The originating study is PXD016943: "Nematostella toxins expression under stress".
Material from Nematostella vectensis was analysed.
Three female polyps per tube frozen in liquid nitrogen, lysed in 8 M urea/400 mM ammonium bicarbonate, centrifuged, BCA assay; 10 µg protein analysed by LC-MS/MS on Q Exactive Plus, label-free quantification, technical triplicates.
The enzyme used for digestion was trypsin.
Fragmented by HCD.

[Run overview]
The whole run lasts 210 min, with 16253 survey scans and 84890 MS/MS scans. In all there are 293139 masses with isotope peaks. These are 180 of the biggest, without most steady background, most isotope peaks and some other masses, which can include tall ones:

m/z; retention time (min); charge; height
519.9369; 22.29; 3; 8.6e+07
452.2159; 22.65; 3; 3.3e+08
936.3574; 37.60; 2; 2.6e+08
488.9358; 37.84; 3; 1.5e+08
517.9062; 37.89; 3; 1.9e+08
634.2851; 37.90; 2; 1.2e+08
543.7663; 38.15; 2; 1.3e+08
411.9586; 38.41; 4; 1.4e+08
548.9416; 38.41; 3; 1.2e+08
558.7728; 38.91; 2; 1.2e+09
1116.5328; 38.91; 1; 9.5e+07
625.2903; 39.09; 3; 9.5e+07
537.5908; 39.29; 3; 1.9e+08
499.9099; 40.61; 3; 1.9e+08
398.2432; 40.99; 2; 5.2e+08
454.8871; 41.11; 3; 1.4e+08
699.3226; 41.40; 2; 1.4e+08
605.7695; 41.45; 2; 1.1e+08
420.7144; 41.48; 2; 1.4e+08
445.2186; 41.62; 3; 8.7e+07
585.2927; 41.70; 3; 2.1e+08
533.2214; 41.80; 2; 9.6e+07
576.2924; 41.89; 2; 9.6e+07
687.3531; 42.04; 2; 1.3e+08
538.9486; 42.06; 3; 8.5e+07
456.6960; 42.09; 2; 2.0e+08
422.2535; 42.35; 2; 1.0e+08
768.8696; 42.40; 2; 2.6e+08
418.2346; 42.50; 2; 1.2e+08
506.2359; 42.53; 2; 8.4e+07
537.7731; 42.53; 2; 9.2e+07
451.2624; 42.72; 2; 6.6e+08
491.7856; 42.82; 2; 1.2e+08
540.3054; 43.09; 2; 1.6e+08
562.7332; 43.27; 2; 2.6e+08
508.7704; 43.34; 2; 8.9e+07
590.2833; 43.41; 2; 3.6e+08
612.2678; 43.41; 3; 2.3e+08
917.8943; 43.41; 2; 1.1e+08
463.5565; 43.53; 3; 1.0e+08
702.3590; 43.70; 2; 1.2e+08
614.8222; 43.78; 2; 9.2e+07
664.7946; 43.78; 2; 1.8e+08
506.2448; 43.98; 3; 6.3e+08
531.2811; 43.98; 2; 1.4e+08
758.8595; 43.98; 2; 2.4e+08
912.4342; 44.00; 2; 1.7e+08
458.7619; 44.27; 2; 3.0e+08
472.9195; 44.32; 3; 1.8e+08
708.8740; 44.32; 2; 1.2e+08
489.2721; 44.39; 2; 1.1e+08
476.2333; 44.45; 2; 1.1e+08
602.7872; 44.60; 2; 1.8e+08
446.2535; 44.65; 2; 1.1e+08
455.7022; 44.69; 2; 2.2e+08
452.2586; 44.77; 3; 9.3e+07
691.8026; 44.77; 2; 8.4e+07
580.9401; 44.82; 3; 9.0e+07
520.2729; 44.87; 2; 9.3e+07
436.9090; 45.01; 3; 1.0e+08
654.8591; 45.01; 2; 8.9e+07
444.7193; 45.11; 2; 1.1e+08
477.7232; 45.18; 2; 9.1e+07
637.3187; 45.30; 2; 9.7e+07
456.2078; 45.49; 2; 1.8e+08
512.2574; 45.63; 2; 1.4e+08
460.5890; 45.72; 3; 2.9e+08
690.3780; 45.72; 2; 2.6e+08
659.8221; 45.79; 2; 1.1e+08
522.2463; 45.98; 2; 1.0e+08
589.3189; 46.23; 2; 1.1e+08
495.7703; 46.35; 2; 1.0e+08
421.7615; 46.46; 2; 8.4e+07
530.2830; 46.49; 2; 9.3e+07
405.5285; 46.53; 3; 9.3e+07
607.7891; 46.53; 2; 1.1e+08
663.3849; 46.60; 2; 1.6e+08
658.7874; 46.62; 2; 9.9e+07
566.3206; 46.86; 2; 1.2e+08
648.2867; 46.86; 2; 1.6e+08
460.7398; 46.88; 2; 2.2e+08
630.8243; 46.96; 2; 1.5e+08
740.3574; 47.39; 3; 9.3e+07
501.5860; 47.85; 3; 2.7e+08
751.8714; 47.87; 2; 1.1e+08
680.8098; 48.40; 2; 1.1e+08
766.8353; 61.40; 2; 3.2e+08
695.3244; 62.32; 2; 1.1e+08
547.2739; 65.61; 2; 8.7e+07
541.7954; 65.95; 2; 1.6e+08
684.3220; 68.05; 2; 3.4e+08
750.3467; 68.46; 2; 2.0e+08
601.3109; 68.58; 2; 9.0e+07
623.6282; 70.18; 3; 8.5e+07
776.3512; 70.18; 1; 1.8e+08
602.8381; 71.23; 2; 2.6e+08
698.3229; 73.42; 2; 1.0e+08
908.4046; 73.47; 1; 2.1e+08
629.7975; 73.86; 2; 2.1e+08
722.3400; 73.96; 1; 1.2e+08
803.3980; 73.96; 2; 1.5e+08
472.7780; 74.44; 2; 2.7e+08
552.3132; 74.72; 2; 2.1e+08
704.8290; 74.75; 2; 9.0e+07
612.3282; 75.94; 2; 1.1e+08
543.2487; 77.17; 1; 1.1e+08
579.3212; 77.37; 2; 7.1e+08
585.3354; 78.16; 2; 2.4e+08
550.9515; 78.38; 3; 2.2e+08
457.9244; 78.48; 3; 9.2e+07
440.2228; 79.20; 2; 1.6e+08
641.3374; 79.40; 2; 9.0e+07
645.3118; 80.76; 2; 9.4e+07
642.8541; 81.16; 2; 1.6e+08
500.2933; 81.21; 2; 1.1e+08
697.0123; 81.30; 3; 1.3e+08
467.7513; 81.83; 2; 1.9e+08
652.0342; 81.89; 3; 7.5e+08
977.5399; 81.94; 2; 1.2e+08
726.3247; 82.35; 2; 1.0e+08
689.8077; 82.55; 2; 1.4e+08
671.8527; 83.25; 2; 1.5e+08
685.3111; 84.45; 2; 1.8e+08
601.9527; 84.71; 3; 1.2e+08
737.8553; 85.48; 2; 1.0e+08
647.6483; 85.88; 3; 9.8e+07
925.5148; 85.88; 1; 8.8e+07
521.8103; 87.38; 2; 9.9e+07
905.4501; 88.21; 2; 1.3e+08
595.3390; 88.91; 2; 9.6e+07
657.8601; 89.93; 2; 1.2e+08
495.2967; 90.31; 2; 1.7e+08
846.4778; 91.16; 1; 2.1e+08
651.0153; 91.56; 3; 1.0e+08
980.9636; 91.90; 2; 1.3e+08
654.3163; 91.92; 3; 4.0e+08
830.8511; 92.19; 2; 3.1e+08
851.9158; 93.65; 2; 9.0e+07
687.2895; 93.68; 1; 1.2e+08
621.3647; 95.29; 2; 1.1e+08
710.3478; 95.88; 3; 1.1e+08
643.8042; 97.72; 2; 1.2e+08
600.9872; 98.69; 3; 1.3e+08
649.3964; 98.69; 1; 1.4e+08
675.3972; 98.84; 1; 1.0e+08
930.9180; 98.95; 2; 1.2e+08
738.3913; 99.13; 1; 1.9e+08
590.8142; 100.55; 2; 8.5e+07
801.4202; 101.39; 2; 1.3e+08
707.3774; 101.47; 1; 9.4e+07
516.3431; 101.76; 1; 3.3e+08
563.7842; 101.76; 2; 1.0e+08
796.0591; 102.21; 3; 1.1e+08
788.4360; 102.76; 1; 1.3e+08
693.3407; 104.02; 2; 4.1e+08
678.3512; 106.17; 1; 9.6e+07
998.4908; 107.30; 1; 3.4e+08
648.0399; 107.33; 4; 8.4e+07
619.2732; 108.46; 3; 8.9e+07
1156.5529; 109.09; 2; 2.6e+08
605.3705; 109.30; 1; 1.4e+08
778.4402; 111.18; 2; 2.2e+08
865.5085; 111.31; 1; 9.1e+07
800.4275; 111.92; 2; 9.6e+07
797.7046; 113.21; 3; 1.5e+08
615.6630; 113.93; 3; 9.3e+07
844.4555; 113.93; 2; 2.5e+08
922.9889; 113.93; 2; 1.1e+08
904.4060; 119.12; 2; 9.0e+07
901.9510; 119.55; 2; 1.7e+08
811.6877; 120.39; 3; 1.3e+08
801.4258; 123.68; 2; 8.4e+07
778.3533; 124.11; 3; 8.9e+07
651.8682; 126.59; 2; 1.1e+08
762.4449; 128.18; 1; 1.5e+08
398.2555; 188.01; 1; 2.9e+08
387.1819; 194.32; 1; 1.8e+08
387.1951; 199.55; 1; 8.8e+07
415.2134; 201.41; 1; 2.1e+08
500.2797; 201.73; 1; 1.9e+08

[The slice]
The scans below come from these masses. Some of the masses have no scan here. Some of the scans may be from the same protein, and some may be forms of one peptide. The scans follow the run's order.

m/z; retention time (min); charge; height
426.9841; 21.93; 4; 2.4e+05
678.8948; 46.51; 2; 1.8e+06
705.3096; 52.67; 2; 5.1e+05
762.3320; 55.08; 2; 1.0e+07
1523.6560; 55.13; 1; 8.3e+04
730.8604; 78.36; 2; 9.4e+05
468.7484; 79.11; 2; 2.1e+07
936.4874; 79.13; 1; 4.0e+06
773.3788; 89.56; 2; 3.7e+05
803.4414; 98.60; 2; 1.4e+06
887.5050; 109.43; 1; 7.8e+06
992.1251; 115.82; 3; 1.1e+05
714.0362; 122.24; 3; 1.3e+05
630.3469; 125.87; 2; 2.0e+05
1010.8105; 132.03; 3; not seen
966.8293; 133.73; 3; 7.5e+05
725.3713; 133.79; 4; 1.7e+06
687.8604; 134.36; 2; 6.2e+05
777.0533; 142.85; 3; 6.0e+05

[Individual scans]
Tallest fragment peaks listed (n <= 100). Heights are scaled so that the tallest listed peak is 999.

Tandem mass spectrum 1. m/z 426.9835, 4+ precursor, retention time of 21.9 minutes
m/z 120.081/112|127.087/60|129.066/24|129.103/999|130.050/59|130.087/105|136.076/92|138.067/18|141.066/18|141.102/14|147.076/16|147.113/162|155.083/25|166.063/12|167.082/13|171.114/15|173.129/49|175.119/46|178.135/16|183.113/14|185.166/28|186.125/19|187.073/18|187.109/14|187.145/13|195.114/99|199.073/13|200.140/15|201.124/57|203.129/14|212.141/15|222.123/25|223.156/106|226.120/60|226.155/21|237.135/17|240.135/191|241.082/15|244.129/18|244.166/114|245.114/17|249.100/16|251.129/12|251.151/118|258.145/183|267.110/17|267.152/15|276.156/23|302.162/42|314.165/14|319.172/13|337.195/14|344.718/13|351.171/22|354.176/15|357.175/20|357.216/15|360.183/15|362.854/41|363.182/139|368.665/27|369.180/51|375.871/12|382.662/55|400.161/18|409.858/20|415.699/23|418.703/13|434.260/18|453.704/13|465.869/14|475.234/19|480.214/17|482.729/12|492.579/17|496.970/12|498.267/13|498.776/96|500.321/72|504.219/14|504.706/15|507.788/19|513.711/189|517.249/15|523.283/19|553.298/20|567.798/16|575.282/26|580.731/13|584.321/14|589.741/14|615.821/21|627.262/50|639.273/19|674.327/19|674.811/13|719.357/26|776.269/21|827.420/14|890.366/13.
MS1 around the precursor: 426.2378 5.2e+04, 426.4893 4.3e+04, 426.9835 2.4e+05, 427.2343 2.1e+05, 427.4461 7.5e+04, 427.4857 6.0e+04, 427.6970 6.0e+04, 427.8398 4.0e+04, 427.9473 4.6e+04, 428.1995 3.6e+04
Peptide: no reliable match

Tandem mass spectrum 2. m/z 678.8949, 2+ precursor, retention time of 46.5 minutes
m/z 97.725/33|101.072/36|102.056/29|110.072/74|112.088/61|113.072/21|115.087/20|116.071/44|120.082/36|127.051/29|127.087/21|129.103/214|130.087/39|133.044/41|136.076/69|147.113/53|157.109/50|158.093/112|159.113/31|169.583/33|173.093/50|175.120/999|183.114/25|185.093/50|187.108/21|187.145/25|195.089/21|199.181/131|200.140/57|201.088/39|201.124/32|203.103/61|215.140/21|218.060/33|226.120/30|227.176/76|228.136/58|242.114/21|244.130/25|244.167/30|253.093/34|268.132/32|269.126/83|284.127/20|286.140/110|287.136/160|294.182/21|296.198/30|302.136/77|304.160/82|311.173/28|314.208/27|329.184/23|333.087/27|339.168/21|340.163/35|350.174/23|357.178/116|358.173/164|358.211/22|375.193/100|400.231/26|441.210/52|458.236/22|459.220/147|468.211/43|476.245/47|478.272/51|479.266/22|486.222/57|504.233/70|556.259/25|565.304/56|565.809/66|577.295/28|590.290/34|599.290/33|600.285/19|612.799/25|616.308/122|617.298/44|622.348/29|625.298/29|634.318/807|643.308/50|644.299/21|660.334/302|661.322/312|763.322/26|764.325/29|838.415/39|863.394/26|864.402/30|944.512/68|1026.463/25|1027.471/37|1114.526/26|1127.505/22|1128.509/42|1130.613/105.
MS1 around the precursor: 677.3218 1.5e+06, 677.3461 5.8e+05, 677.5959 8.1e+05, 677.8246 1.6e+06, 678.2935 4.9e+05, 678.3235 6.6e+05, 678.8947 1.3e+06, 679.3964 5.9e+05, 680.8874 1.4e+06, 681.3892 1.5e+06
Peptide: ILSVDETIKNPK
Chance of being right: 0.80
Next best: another sequence or form - 0.20
From: T-complex protein 1 subunit eta (NEMVEDRAFT_v1g238513, A7RIF0), if the peptide is right
What each peak is: 102.056: imm E, 129.103: y1-H2O, 130.087: y1-NH3, 147.113: y1, 199.181: a2, 227.176: b2, 244.167: y2, 296.198: b3-H2O, 314.208: b3, 358.211: y3, 565.809: y10^2, 622.348: y11^2, 944.512: y8, 1130.613: y10

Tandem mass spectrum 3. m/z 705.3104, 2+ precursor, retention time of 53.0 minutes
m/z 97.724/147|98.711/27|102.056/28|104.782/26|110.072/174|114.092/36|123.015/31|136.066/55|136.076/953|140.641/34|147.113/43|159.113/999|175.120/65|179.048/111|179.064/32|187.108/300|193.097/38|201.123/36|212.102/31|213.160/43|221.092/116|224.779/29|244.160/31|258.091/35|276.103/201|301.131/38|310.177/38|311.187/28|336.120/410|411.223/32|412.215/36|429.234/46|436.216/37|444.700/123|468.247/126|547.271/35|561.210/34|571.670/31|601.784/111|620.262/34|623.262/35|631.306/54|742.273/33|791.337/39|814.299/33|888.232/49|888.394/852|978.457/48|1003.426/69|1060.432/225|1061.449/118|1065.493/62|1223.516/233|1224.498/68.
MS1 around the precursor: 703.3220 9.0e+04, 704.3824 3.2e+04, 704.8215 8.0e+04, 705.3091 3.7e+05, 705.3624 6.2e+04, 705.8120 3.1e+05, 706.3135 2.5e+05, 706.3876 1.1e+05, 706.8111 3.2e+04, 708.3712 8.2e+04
Peptide: SVYGDPC[+57.0215]YGTYK
Chance of being right: 0.99
From: SUEL-type lectin domain-containing protein (NEMVEDRAFT_v1g142158, A7T1R6)
What each peak is: 136.076: imm Y, 147.113: y1, 159.113: a2, 187.108: b2, 193.097: int(YG-CO), 221.092: int(YG), 258.091: int(PC[+57.0215]), 310.177: y2, 336.120: int(YGD), 411.223: y3, 444.700: y7^2, 468.247: y4, 631.306: y5, 791.337: y6, 888.394: y7, 1003.426: y8, 1060.432: y9, 1223.516: y10

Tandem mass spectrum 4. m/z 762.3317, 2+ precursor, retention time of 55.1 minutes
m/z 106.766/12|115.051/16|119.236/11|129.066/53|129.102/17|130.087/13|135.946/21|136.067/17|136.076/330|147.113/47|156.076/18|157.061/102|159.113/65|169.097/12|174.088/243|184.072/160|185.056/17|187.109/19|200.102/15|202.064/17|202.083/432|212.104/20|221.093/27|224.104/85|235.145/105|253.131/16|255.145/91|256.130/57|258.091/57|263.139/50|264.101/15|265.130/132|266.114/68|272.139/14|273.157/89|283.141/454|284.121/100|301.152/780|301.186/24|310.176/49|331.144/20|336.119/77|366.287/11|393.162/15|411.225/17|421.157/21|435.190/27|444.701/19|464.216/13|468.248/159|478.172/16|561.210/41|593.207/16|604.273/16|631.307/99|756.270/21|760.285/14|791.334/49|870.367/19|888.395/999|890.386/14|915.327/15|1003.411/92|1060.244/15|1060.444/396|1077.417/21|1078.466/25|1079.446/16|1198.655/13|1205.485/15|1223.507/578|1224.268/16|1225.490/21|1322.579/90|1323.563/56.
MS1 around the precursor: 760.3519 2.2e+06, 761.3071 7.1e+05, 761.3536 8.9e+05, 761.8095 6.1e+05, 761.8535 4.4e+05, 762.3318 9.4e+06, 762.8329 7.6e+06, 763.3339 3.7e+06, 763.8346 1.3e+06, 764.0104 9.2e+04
Relative to scan 3, the neutral mass is about 114.04 Da heavier. Shared peaks include that scan's y3, y4, y5, y6, y7, y7^2, y9 and y10. Shifted by that mass: that scan's b2 to 301.152 (b3 here).
Peptide: NSVYGDPC[+57.0215]YGTYK
Chance of being right: 0.99
From: SUEL-type lectin domain-containing protein (NEMVEDRAFT_v1g142158, A7T1R6)
What each peak is: 129.102: y1-H2O, 130.087: y1-NH3, 136.076: imm Y, 147.113: y1, 159.113: int(SV-CO), 169.097: int(SV-H2O), 174.088: a2, 184.072: b2-H2O, 185.056: b2-NH3, 187.109: int(SV), 202.083: b2, 221.093: int(YG), 235.145: int(VY-CO), 258.091: int(PC[+57.0215]), 263.139: int(VY), 273.157: a3, 283.141: b3-H2O, 284.121: b3-NH3, 301.152: b3, 310.176: y2, 336.119: int(YGD), 411.225: y3, 421.157: int(PC[+57.0215]Y), 435.190: int(VYGD), 444.701: y7^2, 464.216: b4, 468.248: y4, 631.307: y5, 791.334: y6, 888.395: y7, 1060.444: y9, 1205.485: y10-H2O, 1223.507: y10, 1322.579: y11

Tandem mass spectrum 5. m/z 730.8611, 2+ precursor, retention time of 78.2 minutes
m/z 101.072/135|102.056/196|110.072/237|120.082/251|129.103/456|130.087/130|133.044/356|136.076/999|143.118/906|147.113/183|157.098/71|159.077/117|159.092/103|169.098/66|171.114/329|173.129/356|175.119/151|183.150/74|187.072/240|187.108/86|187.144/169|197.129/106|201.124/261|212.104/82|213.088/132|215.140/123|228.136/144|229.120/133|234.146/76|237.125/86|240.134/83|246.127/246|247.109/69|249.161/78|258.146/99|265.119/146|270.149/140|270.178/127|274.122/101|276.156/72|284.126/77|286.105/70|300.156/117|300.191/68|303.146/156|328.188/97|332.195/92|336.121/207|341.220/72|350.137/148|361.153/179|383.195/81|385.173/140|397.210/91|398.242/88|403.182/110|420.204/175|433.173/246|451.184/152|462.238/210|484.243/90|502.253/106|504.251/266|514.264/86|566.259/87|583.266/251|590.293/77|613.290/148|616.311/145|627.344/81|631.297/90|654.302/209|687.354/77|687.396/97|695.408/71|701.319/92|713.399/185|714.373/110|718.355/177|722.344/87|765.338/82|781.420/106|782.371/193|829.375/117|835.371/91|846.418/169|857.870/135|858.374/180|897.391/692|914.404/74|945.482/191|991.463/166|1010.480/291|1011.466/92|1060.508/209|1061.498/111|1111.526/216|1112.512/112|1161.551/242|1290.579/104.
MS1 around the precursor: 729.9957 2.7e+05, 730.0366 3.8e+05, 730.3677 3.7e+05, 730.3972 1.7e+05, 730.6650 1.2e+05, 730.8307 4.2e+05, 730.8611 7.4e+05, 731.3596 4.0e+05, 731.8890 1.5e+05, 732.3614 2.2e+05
Peptide: GIETDVQQQWEK
Chance of being right: 0.99
From: leucine--tRNA ligase (NEMVEDRAFT_v1g107088, A7S765)
What each peak is: 101.072: imm Q, 102.056: imm E, 129.103: y1-H2O, 130.087: y1-NH3, 143.118: a2, 147.113: y1, 159.092: imm W, 171.114: b2, 258.146: y2-H2O, 276.156: y2, 300.156: b3, 383.195: b4-H2O, 462.238: y3, 590.293: y4, 701.319: y5-NH3, 718.355: y5, 722.344: prec-NH3^2, 829.375: y6-NH3, 846.418: y6, 945.482: y7, 1060.508: y8, 1161.551: y9

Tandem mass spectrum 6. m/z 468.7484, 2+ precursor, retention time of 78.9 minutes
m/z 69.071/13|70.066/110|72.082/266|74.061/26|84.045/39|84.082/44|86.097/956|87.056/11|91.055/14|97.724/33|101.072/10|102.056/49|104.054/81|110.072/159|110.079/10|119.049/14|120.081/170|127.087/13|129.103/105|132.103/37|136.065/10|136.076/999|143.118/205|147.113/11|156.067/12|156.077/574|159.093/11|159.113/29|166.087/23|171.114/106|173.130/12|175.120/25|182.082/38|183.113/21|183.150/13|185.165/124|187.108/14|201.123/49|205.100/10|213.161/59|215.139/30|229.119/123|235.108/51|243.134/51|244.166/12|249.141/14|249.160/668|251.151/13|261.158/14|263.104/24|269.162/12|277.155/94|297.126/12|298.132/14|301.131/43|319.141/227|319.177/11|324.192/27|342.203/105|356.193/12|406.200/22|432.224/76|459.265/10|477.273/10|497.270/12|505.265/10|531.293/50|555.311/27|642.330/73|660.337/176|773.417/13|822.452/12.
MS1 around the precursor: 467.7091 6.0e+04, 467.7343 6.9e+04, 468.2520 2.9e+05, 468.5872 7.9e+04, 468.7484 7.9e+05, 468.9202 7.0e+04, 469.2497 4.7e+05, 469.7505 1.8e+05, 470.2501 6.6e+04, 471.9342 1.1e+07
Peptide: YIEVLYH
Chance of being right: 0.99
From: SUEL-type lectin domain-containing protein (NEMVEDRAFT_v1g142158, A7T1R6)
What each peak is: 72.082: imm V, 84.045: imm E-H2O, 86.097: imm L/I, 102.056: imm E, 110.072: imm H, 136.076: imm Y, 156.077: y1, 185.165: int(VL-CO), 201.123: int(EV-CO), 213.161: int(VL), 215.139: int(IE-CO), 229.119: int(EV), 243.134: int(IE), 249.160: a2, 277.155: b2, 301.131: y2-H2O, 319.141: y2, 324.192: int(IEV-H2O), 342.203: int(IEV), 406.200: b3, 432.224: y3, 477.273: a4, 505.265: b4, 531.293: y4, 642.330: y5-H2O, 660.337: y5, 773.417: y6

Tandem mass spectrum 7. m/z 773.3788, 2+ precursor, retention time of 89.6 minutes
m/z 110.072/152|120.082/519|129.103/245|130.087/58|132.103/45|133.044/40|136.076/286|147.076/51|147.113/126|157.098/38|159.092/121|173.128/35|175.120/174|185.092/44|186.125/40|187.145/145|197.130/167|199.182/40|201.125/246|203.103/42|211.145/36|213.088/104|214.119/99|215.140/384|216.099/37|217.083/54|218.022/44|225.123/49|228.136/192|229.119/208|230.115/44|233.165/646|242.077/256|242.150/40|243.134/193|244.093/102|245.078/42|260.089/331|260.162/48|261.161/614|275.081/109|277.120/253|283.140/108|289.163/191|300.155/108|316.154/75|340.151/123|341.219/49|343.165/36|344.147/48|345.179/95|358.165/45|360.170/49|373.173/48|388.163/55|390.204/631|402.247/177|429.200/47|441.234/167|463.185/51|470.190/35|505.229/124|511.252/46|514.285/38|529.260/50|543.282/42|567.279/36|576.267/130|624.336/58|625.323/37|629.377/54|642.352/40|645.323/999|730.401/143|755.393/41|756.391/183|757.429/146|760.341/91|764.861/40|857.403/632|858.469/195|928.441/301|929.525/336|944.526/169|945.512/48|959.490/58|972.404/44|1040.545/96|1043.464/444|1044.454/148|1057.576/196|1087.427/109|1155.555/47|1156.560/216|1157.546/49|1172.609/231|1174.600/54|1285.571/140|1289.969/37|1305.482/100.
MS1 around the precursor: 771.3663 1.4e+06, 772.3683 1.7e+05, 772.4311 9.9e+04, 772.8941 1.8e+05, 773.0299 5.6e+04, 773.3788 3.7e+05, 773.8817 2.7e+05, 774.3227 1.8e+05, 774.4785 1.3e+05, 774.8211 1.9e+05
Peptide: IFEIDAPDPGSDAAK
Chance of being right: 0.99
From: leucine--tRNA ligase (NEMVEDRAFT_v1g107088, A7S765)
What each peak is: 120.082: imm F, 129.103: y1-H2O, 130.087: y1-NH3, 147.113: y1, 201.125: y2-NH3, 233.165: a2, 242.077: int(GSD-H2O), 260.089: int(GSD), 261.161: b2, 300.155: int(IDA), 390.204: b3, 429.200: y9^2, 505.229: int(FEID), 645.323: y7, 760.341: y8, 764.861: prec-NH3^2, 857.403: y9, 928.441: y10, 1043.464: y11, 1156.560: y12

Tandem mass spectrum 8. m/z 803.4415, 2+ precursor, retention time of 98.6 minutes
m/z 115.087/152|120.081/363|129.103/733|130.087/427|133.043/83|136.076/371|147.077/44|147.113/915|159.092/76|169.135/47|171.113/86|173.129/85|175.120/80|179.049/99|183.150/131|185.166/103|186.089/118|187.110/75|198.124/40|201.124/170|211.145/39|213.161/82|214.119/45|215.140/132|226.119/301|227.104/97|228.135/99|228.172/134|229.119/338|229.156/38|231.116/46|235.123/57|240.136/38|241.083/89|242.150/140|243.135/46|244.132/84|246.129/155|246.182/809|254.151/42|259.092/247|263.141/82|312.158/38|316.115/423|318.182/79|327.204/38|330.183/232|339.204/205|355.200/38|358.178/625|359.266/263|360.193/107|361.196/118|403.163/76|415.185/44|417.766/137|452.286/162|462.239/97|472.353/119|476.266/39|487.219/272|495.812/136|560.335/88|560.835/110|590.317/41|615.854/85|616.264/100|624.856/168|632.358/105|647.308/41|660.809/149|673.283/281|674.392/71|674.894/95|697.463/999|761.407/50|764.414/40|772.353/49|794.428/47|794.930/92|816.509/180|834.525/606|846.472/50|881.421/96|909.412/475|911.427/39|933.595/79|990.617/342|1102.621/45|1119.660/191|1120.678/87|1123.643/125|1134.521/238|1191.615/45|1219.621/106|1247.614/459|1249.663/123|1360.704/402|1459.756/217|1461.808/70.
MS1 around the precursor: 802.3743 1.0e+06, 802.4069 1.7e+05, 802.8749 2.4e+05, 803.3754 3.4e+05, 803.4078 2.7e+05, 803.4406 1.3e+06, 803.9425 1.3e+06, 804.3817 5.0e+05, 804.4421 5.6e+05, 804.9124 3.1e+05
Peptide: [-17.0265]-QFVEEGVHPQIIVK
Chance of being right: 0.99
From: T-complex protein 1 subunit eta (NEMVEDRAFT_v1g238513, A7RIF0)
What each peak is: 120.081: imm F, 129.103: y1-H2O, 130.087: y1-NH3, 147.113: y1, 185.166: int(IV-CO), 198.124: int(PQ-CO), 201.124: int(VE-CO), 213.161: int(IV), 226.119: int(PQ), 228.172: y2-H2O, 229.119: int(VE), 229.156: y2-NH3, 231.116: a2, 241.083: int(EE-H2O), 242.150: int(QI), 246.182: y2, 259.092: int(EE), 316.115: int(EEG), 330.183: a3, 339.204: int(PQI), 358.178: b3, 359.266: y3, 415.185: int(VEEG), 417.766: y7^2, 452.286: int(PQII), 472.353: y4, 476.266: int(HPQI), 487.219: b4, 495.812: y9^2, 560.335: y10^2, 560.835: y10^2 13C, 615.854: y11-H2O^2, 616.264: b5, 624.856: y11^2, 673.283: b6, 674.392: y12^2, 674.894: y12^2 13C, 697.463: y6, 772.353: b7, 794.428: prec-H2O^2, 794.930: prec-NH3^2, 834.525: y7, 881.421: a8, 909.412: b8, 933.595: y8, 990.617: y9, 1102.621: y10-NH3, 1119.660: y10, 1134.521: b10, 1219.621: a11, 1247.614: b11, 1360.704: b12, 1459.756: b13

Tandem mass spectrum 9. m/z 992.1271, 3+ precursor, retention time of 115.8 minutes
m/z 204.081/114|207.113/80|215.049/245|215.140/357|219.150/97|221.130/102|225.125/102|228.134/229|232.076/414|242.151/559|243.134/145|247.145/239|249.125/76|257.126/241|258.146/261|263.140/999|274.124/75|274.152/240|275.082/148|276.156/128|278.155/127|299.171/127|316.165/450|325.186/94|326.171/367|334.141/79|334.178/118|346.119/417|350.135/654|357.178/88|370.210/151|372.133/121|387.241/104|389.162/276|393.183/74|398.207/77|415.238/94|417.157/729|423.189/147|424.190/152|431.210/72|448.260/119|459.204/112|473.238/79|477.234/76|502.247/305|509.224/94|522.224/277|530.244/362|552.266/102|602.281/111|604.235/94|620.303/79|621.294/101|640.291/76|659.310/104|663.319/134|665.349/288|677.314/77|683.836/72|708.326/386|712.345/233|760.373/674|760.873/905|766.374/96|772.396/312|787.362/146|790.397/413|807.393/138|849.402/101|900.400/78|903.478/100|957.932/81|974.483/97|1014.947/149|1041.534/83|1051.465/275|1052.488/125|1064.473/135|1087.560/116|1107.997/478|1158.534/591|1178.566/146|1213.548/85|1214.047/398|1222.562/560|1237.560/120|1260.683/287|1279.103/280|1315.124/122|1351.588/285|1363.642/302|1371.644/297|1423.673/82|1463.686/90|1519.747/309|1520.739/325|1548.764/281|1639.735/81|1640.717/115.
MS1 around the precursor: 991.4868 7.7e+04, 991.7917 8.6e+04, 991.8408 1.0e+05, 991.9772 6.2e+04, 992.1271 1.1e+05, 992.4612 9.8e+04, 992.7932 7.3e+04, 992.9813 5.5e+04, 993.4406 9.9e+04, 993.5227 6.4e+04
Peptide: AC[+57.0215]GGAIQTSVNSMTDDVLGRC[+57.0215]DLFEEK with an M+1 precursor
Chance of being right: 0.90
From: T-complex protein 1 subunit eta (NEMVEDRAFT_v1g238513, A7RIF0)
What each peak is: 204.081: a2, 232.076: b2, 242.151: int(GAI), 258.146: y2-H2O, 275.082: int(C[+57.0215]GG), 276.156: y2, 299.171: int(GGAI), 346.119: b4, 370.210: int(GAIQ), 389.162: a5, 417.157: b5, 502.247: a6, 530.244: b6, 552.266: y4, 640.291: b7-H2O, 665.349: y5, 957.932: y16^2, 1014.947: y17^2, 1107.997: y19^2, 1158.534: y20^2, 1213.548: y21-H2O^2, 1214.047: y21-NH3^2, 1222.562: y21^2, 1279.103: y22^2, 1371.644: y25^2, 1463.686: y12-NH3

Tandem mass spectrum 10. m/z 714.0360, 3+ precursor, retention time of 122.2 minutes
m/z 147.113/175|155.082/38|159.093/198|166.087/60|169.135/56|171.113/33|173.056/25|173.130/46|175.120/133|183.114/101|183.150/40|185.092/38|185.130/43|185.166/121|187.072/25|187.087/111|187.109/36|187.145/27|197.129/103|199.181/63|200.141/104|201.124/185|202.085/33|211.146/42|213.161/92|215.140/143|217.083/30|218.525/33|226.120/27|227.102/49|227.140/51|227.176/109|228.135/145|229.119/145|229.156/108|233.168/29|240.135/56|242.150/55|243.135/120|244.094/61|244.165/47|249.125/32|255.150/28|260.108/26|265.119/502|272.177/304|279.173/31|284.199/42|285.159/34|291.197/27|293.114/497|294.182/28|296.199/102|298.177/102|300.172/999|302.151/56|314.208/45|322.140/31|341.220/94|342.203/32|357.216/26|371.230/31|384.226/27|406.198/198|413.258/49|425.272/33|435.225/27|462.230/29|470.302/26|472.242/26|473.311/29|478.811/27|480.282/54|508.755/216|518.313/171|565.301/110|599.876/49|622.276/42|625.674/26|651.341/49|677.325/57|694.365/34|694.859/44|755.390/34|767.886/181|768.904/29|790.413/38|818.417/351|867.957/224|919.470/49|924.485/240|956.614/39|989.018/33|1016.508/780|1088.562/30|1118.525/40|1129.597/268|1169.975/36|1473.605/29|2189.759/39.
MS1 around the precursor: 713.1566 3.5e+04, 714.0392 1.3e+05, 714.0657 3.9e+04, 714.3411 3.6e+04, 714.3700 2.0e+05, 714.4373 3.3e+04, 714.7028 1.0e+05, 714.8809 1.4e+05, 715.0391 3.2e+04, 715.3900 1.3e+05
Peptide: YELVTFSPDRDLADVMLR
Chance of being right: 0.90
From: Stimulator of interferon genes protein (v1g246111, A7SLZ2)
What each peak is: 175.120: y1, 265.119: a2, 293.114: b2, 296.199: int(LVT-H2O), 314.208: int(LVT), 342.203: int(ELV), 406.198: b3, 435.225: int(VTFS), 518.313: y4, 694.365: y12^2, 767.886: y13^2, 818.417: y14^2, 867.957: y15^2, 919.470: b8-H2O, 924.485: y16^2, 989.018: y17^2

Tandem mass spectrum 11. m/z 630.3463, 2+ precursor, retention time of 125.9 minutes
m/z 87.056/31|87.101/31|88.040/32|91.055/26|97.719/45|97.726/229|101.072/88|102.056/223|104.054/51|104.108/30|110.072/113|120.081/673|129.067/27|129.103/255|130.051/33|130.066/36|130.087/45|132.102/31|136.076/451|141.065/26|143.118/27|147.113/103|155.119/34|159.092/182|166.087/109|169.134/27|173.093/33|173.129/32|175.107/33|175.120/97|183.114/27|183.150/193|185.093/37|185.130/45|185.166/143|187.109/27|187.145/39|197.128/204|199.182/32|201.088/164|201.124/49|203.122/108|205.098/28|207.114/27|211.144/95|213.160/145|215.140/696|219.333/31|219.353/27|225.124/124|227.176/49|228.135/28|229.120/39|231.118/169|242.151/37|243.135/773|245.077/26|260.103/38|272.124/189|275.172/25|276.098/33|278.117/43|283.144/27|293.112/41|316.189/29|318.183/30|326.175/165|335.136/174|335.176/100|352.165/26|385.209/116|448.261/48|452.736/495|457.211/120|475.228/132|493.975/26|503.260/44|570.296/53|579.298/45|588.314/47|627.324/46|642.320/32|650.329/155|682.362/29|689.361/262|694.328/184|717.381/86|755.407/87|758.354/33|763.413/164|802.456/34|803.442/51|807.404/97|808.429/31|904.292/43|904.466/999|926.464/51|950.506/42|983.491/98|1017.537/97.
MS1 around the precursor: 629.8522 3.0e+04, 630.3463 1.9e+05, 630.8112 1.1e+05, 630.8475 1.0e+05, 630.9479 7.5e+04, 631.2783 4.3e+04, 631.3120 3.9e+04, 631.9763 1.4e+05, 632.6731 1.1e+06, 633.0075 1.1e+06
Peptide: ELLPLDMIGMK
Chance of being right: 0.99
From: T-complex protein 1 subunit eta (NEMVEDRAFT_v1g238513, A7RIF0)
What each peak is: 88.040: imm D, 102.056: a1, 104.054: imm M, 129.103: y1-H2O, 130.087: y1-NH3, 147.113: y1, 215.140: a2, 225.124: b2-H2O, 243.135: b2, 326.175: int(PLD), 335.176: y3, 448.261: y4, 452.736: y8^2, 457.211: int(PLDM), 570.296: int(PLDMI), 579.298: y5, 694.328: y6, 904.466: y8

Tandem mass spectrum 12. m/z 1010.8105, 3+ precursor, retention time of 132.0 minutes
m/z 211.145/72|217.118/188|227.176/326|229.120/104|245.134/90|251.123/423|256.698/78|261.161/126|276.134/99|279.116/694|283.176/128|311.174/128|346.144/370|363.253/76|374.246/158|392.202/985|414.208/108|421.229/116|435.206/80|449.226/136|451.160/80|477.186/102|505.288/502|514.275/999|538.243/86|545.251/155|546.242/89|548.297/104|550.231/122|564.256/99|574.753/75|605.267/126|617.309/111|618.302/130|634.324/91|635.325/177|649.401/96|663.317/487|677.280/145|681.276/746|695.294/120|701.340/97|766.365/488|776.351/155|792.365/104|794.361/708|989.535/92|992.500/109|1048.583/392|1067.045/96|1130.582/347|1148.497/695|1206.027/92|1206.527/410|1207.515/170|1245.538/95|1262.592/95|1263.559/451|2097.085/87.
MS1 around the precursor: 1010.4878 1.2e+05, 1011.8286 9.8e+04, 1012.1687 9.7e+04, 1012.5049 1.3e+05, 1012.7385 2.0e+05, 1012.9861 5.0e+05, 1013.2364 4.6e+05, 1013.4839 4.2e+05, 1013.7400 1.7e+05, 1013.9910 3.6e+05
Peptide: MFILIPSN[+0.9840]C[+57.0215]FWDDKIPGSDYDPQNR with an M+1 precursor
Chance of being right: 0.45
Next best: MFILIPSNC[+57.0215]FWDDKIPGSDYDPQNR with an M+2 precursor - 0.45
From: Stimulator of interferon genes protein (v1g246111, A7SLZ2)
What each peak is under the best match: 251.123: a2, 279.116: b2, 374.246: int(FIL), 392.202: b3, 505.288: b4, 514.275: y4, 574.753: y10^2, 792.365: y6, 1148.497: y10, 1206.527: y20^2

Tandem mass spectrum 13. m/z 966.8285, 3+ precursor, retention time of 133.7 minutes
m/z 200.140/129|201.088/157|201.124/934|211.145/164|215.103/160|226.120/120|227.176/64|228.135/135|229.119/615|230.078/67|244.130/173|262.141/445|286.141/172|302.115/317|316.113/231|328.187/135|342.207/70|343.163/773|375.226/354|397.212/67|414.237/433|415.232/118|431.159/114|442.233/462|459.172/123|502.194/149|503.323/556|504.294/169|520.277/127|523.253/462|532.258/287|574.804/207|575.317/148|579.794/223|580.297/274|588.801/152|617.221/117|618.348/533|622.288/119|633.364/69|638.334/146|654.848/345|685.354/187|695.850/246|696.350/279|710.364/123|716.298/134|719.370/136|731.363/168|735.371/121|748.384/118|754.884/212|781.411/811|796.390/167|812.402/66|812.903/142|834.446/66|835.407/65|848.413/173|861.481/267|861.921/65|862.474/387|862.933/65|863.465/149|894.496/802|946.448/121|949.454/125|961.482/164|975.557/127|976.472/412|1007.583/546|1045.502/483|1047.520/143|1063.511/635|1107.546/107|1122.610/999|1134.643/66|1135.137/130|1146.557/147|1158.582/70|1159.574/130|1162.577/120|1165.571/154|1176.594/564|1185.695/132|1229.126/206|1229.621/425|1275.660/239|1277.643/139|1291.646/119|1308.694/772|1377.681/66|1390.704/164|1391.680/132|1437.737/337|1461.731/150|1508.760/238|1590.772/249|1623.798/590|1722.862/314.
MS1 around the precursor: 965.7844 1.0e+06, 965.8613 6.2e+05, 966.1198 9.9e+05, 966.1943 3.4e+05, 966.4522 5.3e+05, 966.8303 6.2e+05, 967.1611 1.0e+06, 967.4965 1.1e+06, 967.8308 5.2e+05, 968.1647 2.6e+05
Peptide: LDNVKDYQSIVDAEWDILYDKLDK
Chance of being right: 0.99
From: T-complex protein 1 subunit eta (NEMVEDRAFT_v1g238513, A7RIF0)
What each peak is: 201.088: int(AE), 201.124: a2, 215.103: int(VD), 227.176: int(IL), 229.119: b2, 230.078: int(DN), 244.130: y2-H2O, 262.141: y2, 286.141: int(VDA), 302.115: int(WD), 316.113: int(DAE), 328.187: int(IVD), 342.207: int(DIL), 343.163: b3, 375.226: y3, 414.237: a4, 431.159: int(EWD), 442.233: b4, 502.194: int(DAEW), 503.323: y4, 504.294: y8^2, 520.277: int(LYDK), 523.253: b9-H2O^2, 532.258: b9^2, 579.794: b10-H2O^2, 580.297: b10-H2O^2 13C, 588.801: b10^2, 618.348: y5, 638.334: b11^2, 654.848: y10^2, 685.354: b6, 695.850: b12^2, 696.350: b12^2 13C, 710.364: y11-H2O^2, 719.370: y11^2, 731.363: b13^2, 754.884: y12^2, 781.411: y6, 812.402: y13^2, 848.413: b7, 894.496: y7, 946.448: b16^2, 976.472: b8, 1007.583: y8, 1045.502: b9-H2O, 1063.511: b9, 1107.546: y18^2, 1122.610: y9, 1158.582: b10-H2O, 1159.574: b10-NH3, 1176.594: b10, 1229.126: y20^2, 1229.621: y20^2 13C, 1275.660: b11, 1308.694: y10, 1437.737: y11, 1461.731: b13, 1508.760: y12, 1590.772: b14, 1623.798: y13, 1722.862: y14

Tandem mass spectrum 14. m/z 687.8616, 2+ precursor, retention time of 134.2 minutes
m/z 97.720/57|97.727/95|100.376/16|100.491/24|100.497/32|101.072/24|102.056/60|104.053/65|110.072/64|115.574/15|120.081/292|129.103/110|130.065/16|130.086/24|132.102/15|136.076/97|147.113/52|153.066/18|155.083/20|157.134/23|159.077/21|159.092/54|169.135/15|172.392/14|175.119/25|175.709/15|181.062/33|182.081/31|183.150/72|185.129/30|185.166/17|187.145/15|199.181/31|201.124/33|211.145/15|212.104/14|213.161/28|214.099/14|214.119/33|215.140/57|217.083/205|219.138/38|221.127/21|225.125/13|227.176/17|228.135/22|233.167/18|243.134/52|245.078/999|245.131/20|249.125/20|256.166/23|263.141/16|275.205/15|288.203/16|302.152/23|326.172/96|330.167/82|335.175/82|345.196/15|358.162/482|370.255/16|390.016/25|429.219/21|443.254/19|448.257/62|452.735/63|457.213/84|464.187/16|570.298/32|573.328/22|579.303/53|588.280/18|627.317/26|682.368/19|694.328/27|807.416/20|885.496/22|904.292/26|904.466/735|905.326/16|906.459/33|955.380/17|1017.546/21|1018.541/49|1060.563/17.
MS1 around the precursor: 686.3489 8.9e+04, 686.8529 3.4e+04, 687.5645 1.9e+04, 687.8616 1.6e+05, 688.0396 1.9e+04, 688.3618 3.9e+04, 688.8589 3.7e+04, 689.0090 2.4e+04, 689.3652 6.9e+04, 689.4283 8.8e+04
Compared with scan 11, the neutral mass is about 115.03 Da heavier. Recurring here: scan 11's y1, y3, y4, y5, y6, y8 and y8^2. Moved by the same mass: scan 11's b2 to 358.162 (b3 here).
Peptide: DELLPLDMIGMK
Chance of being right: 0.99
From: T-complex protein 1 subunit eta (NEMVEDRAFT_v1g238513, A7RIF0)
What each peak is: 102.056: imm E, 104.053: imm M, 129.103: y1-H2O, 130.086: y1-NH3, 147.113: y1, 183.150: int(LP-CO), 199.181: int(LL-CO), 211.145: int(LP), 215.140: int(EL-CO), 217.083: a2, 225.125: int(EL-H2O), 227.176: int(LL), 243.134: int(EL), 245.078: b2, 245.131: int(MI), 302.152: int(MIG), 326.172: int(PLD), 330.167: a3, 335.175: y3, 358.162: b3, 448.257: y4, 452.735: y8^2, 457.213: int(PLDM), 570.298: int(PLDMI), 579.303: y5, 627.317: int(PLDMIG), 694.328: y6, 807.416: y7, 904.466: y8, 1017.546: y9

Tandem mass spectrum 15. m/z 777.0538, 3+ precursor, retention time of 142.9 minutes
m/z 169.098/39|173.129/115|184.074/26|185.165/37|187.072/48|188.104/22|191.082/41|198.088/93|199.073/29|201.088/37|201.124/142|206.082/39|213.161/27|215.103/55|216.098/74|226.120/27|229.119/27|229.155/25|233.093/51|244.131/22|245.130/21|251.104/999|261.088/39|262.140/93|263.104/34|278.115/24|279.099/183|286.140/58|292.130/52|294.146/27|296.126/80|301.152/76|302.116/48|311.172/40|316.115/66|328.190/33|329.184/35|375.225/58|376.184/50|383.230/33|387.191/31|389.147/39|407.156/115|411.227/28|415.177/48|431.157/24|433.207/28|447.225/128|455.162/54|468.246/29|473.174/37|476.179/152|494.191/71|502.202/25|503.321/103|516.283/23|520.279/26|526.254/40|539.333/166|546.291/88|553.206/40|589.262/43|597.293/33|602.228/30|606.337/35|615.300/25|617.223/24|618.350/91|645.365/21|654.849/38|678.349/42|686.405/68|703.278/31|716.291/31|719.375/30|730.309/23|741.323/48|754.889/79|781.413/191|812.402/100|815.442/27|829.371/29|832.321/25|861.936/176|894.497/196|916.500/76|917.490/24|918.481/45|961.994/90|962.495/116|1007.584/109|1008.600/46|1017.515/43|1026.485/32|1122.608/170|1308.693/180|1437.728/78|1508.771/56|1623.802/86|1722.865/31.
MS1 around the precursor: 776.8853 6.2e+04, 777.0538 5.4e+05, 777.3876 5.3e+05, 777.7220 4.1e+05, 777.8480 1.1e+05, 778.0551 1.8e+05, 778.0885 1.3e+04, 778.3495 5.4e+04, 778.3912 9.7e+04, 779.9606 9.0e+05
Against scan 13, this peptide measures about 569.32 Da lighter. Recurring here: that scan's y10^2, y11, y11^2, y12, y12^2, y13, y13^2 and y14. Shifted by that mass: that scan's b8 to 407.156 (b3 here), b9 to 494.191 (b4 here).
Peptide: DYQSIVDAEWDILYDKLDK
Chance of being right: 0.99
From: T-complex protein 1 subunit eta (NEMVEDRAFT_v1g238513, A7RIF0)
What each peak is: 173.129: int(SI-CO), 185.165: int(IV-CO), 187.072: int(DA), 188.104: int(QS-CO), 198.088: int(QS-H2O), 201.088: int(AE), 201.124: int(SI), 213.161: int(IV), 215.103: int(VD), 216.098: int(QS), 229.119: int(DI), 244.131: y2-H2O, 251.104: a2, 261.088: b2-H2O, 262.140: y2, 279.099: b2, 286.140: int(VDA), 292.130: int(YQ), 302.116: int(WD), 311.172: int(QSI-H2O), 316.115: int(DAE), 328.190: int(IVD), 329.184: int(QSI), 375.225: y3, 389.147: b3-H2O, 407.156: b3, 431.157: int(EWD), 476.179: b4-H2O, 494.191: b4, 503.321: y4, 520.279: int(LYDK), 589.262: b5-H2O, 618.350: y5, 654.849: y10^2, 719.375: y11^2, 754.889: y12^2, 781.413: y6, 812.402: y13^2, 861.936: y14^2, 894.497: y7, 918.481: y15^2, 961.994: y16^2, 962.495: y16^2 13C, 1007.584: y8, 1017.515: y17-NH3^2, 1122.608: y9, 1308.693: y10, 1437.728: y11, 1508.771: y12, 1623.802: y13, 1722.865: y14

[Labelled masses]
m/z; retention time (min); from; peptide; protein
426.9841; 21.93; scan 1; unknown; -
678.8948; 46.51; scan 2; ILSVDETIKNPK (uncertain); T-complex protein 1 subunit eta (A7RIF0), if the peptide is right
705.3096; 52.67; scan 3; SVYGDPC[+57.0215]YGTYK; SUEL-type lectin domain-containing protein (A7T1R6)
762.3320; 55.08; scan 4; NSVYGDPC[+57.0215]YGTYK; SUEL-type lectin domain-containing protein (A7T1R6)
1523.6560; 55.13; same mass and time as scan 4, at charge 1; NSVYGDPC[+57.0215]YGTYK; SUEL-type lectin domain-containing protein (A7T1R6)
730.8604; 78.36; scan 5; GIETDVQQQWEK; leucine--tRNA ligase (A7S765)
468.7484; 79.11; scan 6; YIEVLYH; SUEL-type lectin domain-containing protein (A7T1R6)
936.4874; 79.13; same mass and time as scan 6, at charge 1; YIEVLYH; SUEL-type lectin domain-containing protein (A7T1R6)
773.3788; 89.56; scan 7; IFEIDAPDPGSDAAK; leucine--tRNA ligase (A7S765)
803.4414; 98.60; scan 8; [-17.0265]-QFVEEGVHPQIIVK; T-complex protein 1 subunit eta (A7RIF0)
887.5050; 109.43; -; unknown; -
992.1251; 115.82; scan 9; AC[+57.0215]GGAIQTSVNSMTDDVLGRC[+57.0215]DLFEEK with an M+1 precursor; T-complex protein 1 subunit eta (A7RIF0)
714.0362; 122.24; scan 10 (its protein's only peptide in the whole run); YELVTFSPDRDLADVMLR; v1g246111 (rests on one peptide)
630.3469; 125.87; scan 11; ELLPLDMIGMK; T-complex protein 1 subunit eta (A7RIF0)
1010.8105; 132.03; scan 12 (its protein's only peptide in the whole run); MFILIPSN[+0.9840]C[+57.0215]FWDDKIPGSDYDPQNR with an M+1 precursor (uncertain); v1g246111 (rests on one peptide)
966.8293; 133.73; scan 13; LDNVKDYQSIVDAEWDILYDKLDK; T-complex protein 1 subunit eta (A7RIF0)
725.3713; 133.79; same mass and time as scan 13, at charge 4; LDNVKDYQSIVDAEWDILYDKLDK; T-complex protein 1 subunit eta (A7RIF0)
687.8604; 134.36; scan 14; DELLPLDMIGMK; T-complex protein 1 subunit eta (A7RIF0)
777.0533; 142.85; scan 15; DYQSIVDAEWDILYDKLDK; T-complex protein 1 subunit eta (A7RIF0)

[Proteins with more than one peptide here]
- Scans 3, 4 and 6: 3 peptides of SUEL-type lectin domain-containing protein (NEMVEDRAFT_v1g142158, A7T1R6). These scans cover residues 86-105 of its 301 residues.
- Scans 5 and 7: 2 peptides of leucine--tRNA ligase (NEMVEDRAFT_v1g107088, A7S765). These scans cover residues 13-24 and 27-41 of its 123 residues.
- Scans 8, 9, 11, 13, 14 and 15: 6 peptides of T-complex protein 1 subunit eta (NEMVEDRAFT_v1g238513, A7RIF0). These scans cover residues 109-122, 186-197, 256-279 and 324-350 of its 545 residues. Scan 2 may belong here too.
- Scans 10 and 12: 2 peptides of Stimulator of interferon genes protein (v1g246111, A7SLZ2). These scans cover residues 234-258 and 349-366 of its 377 residues.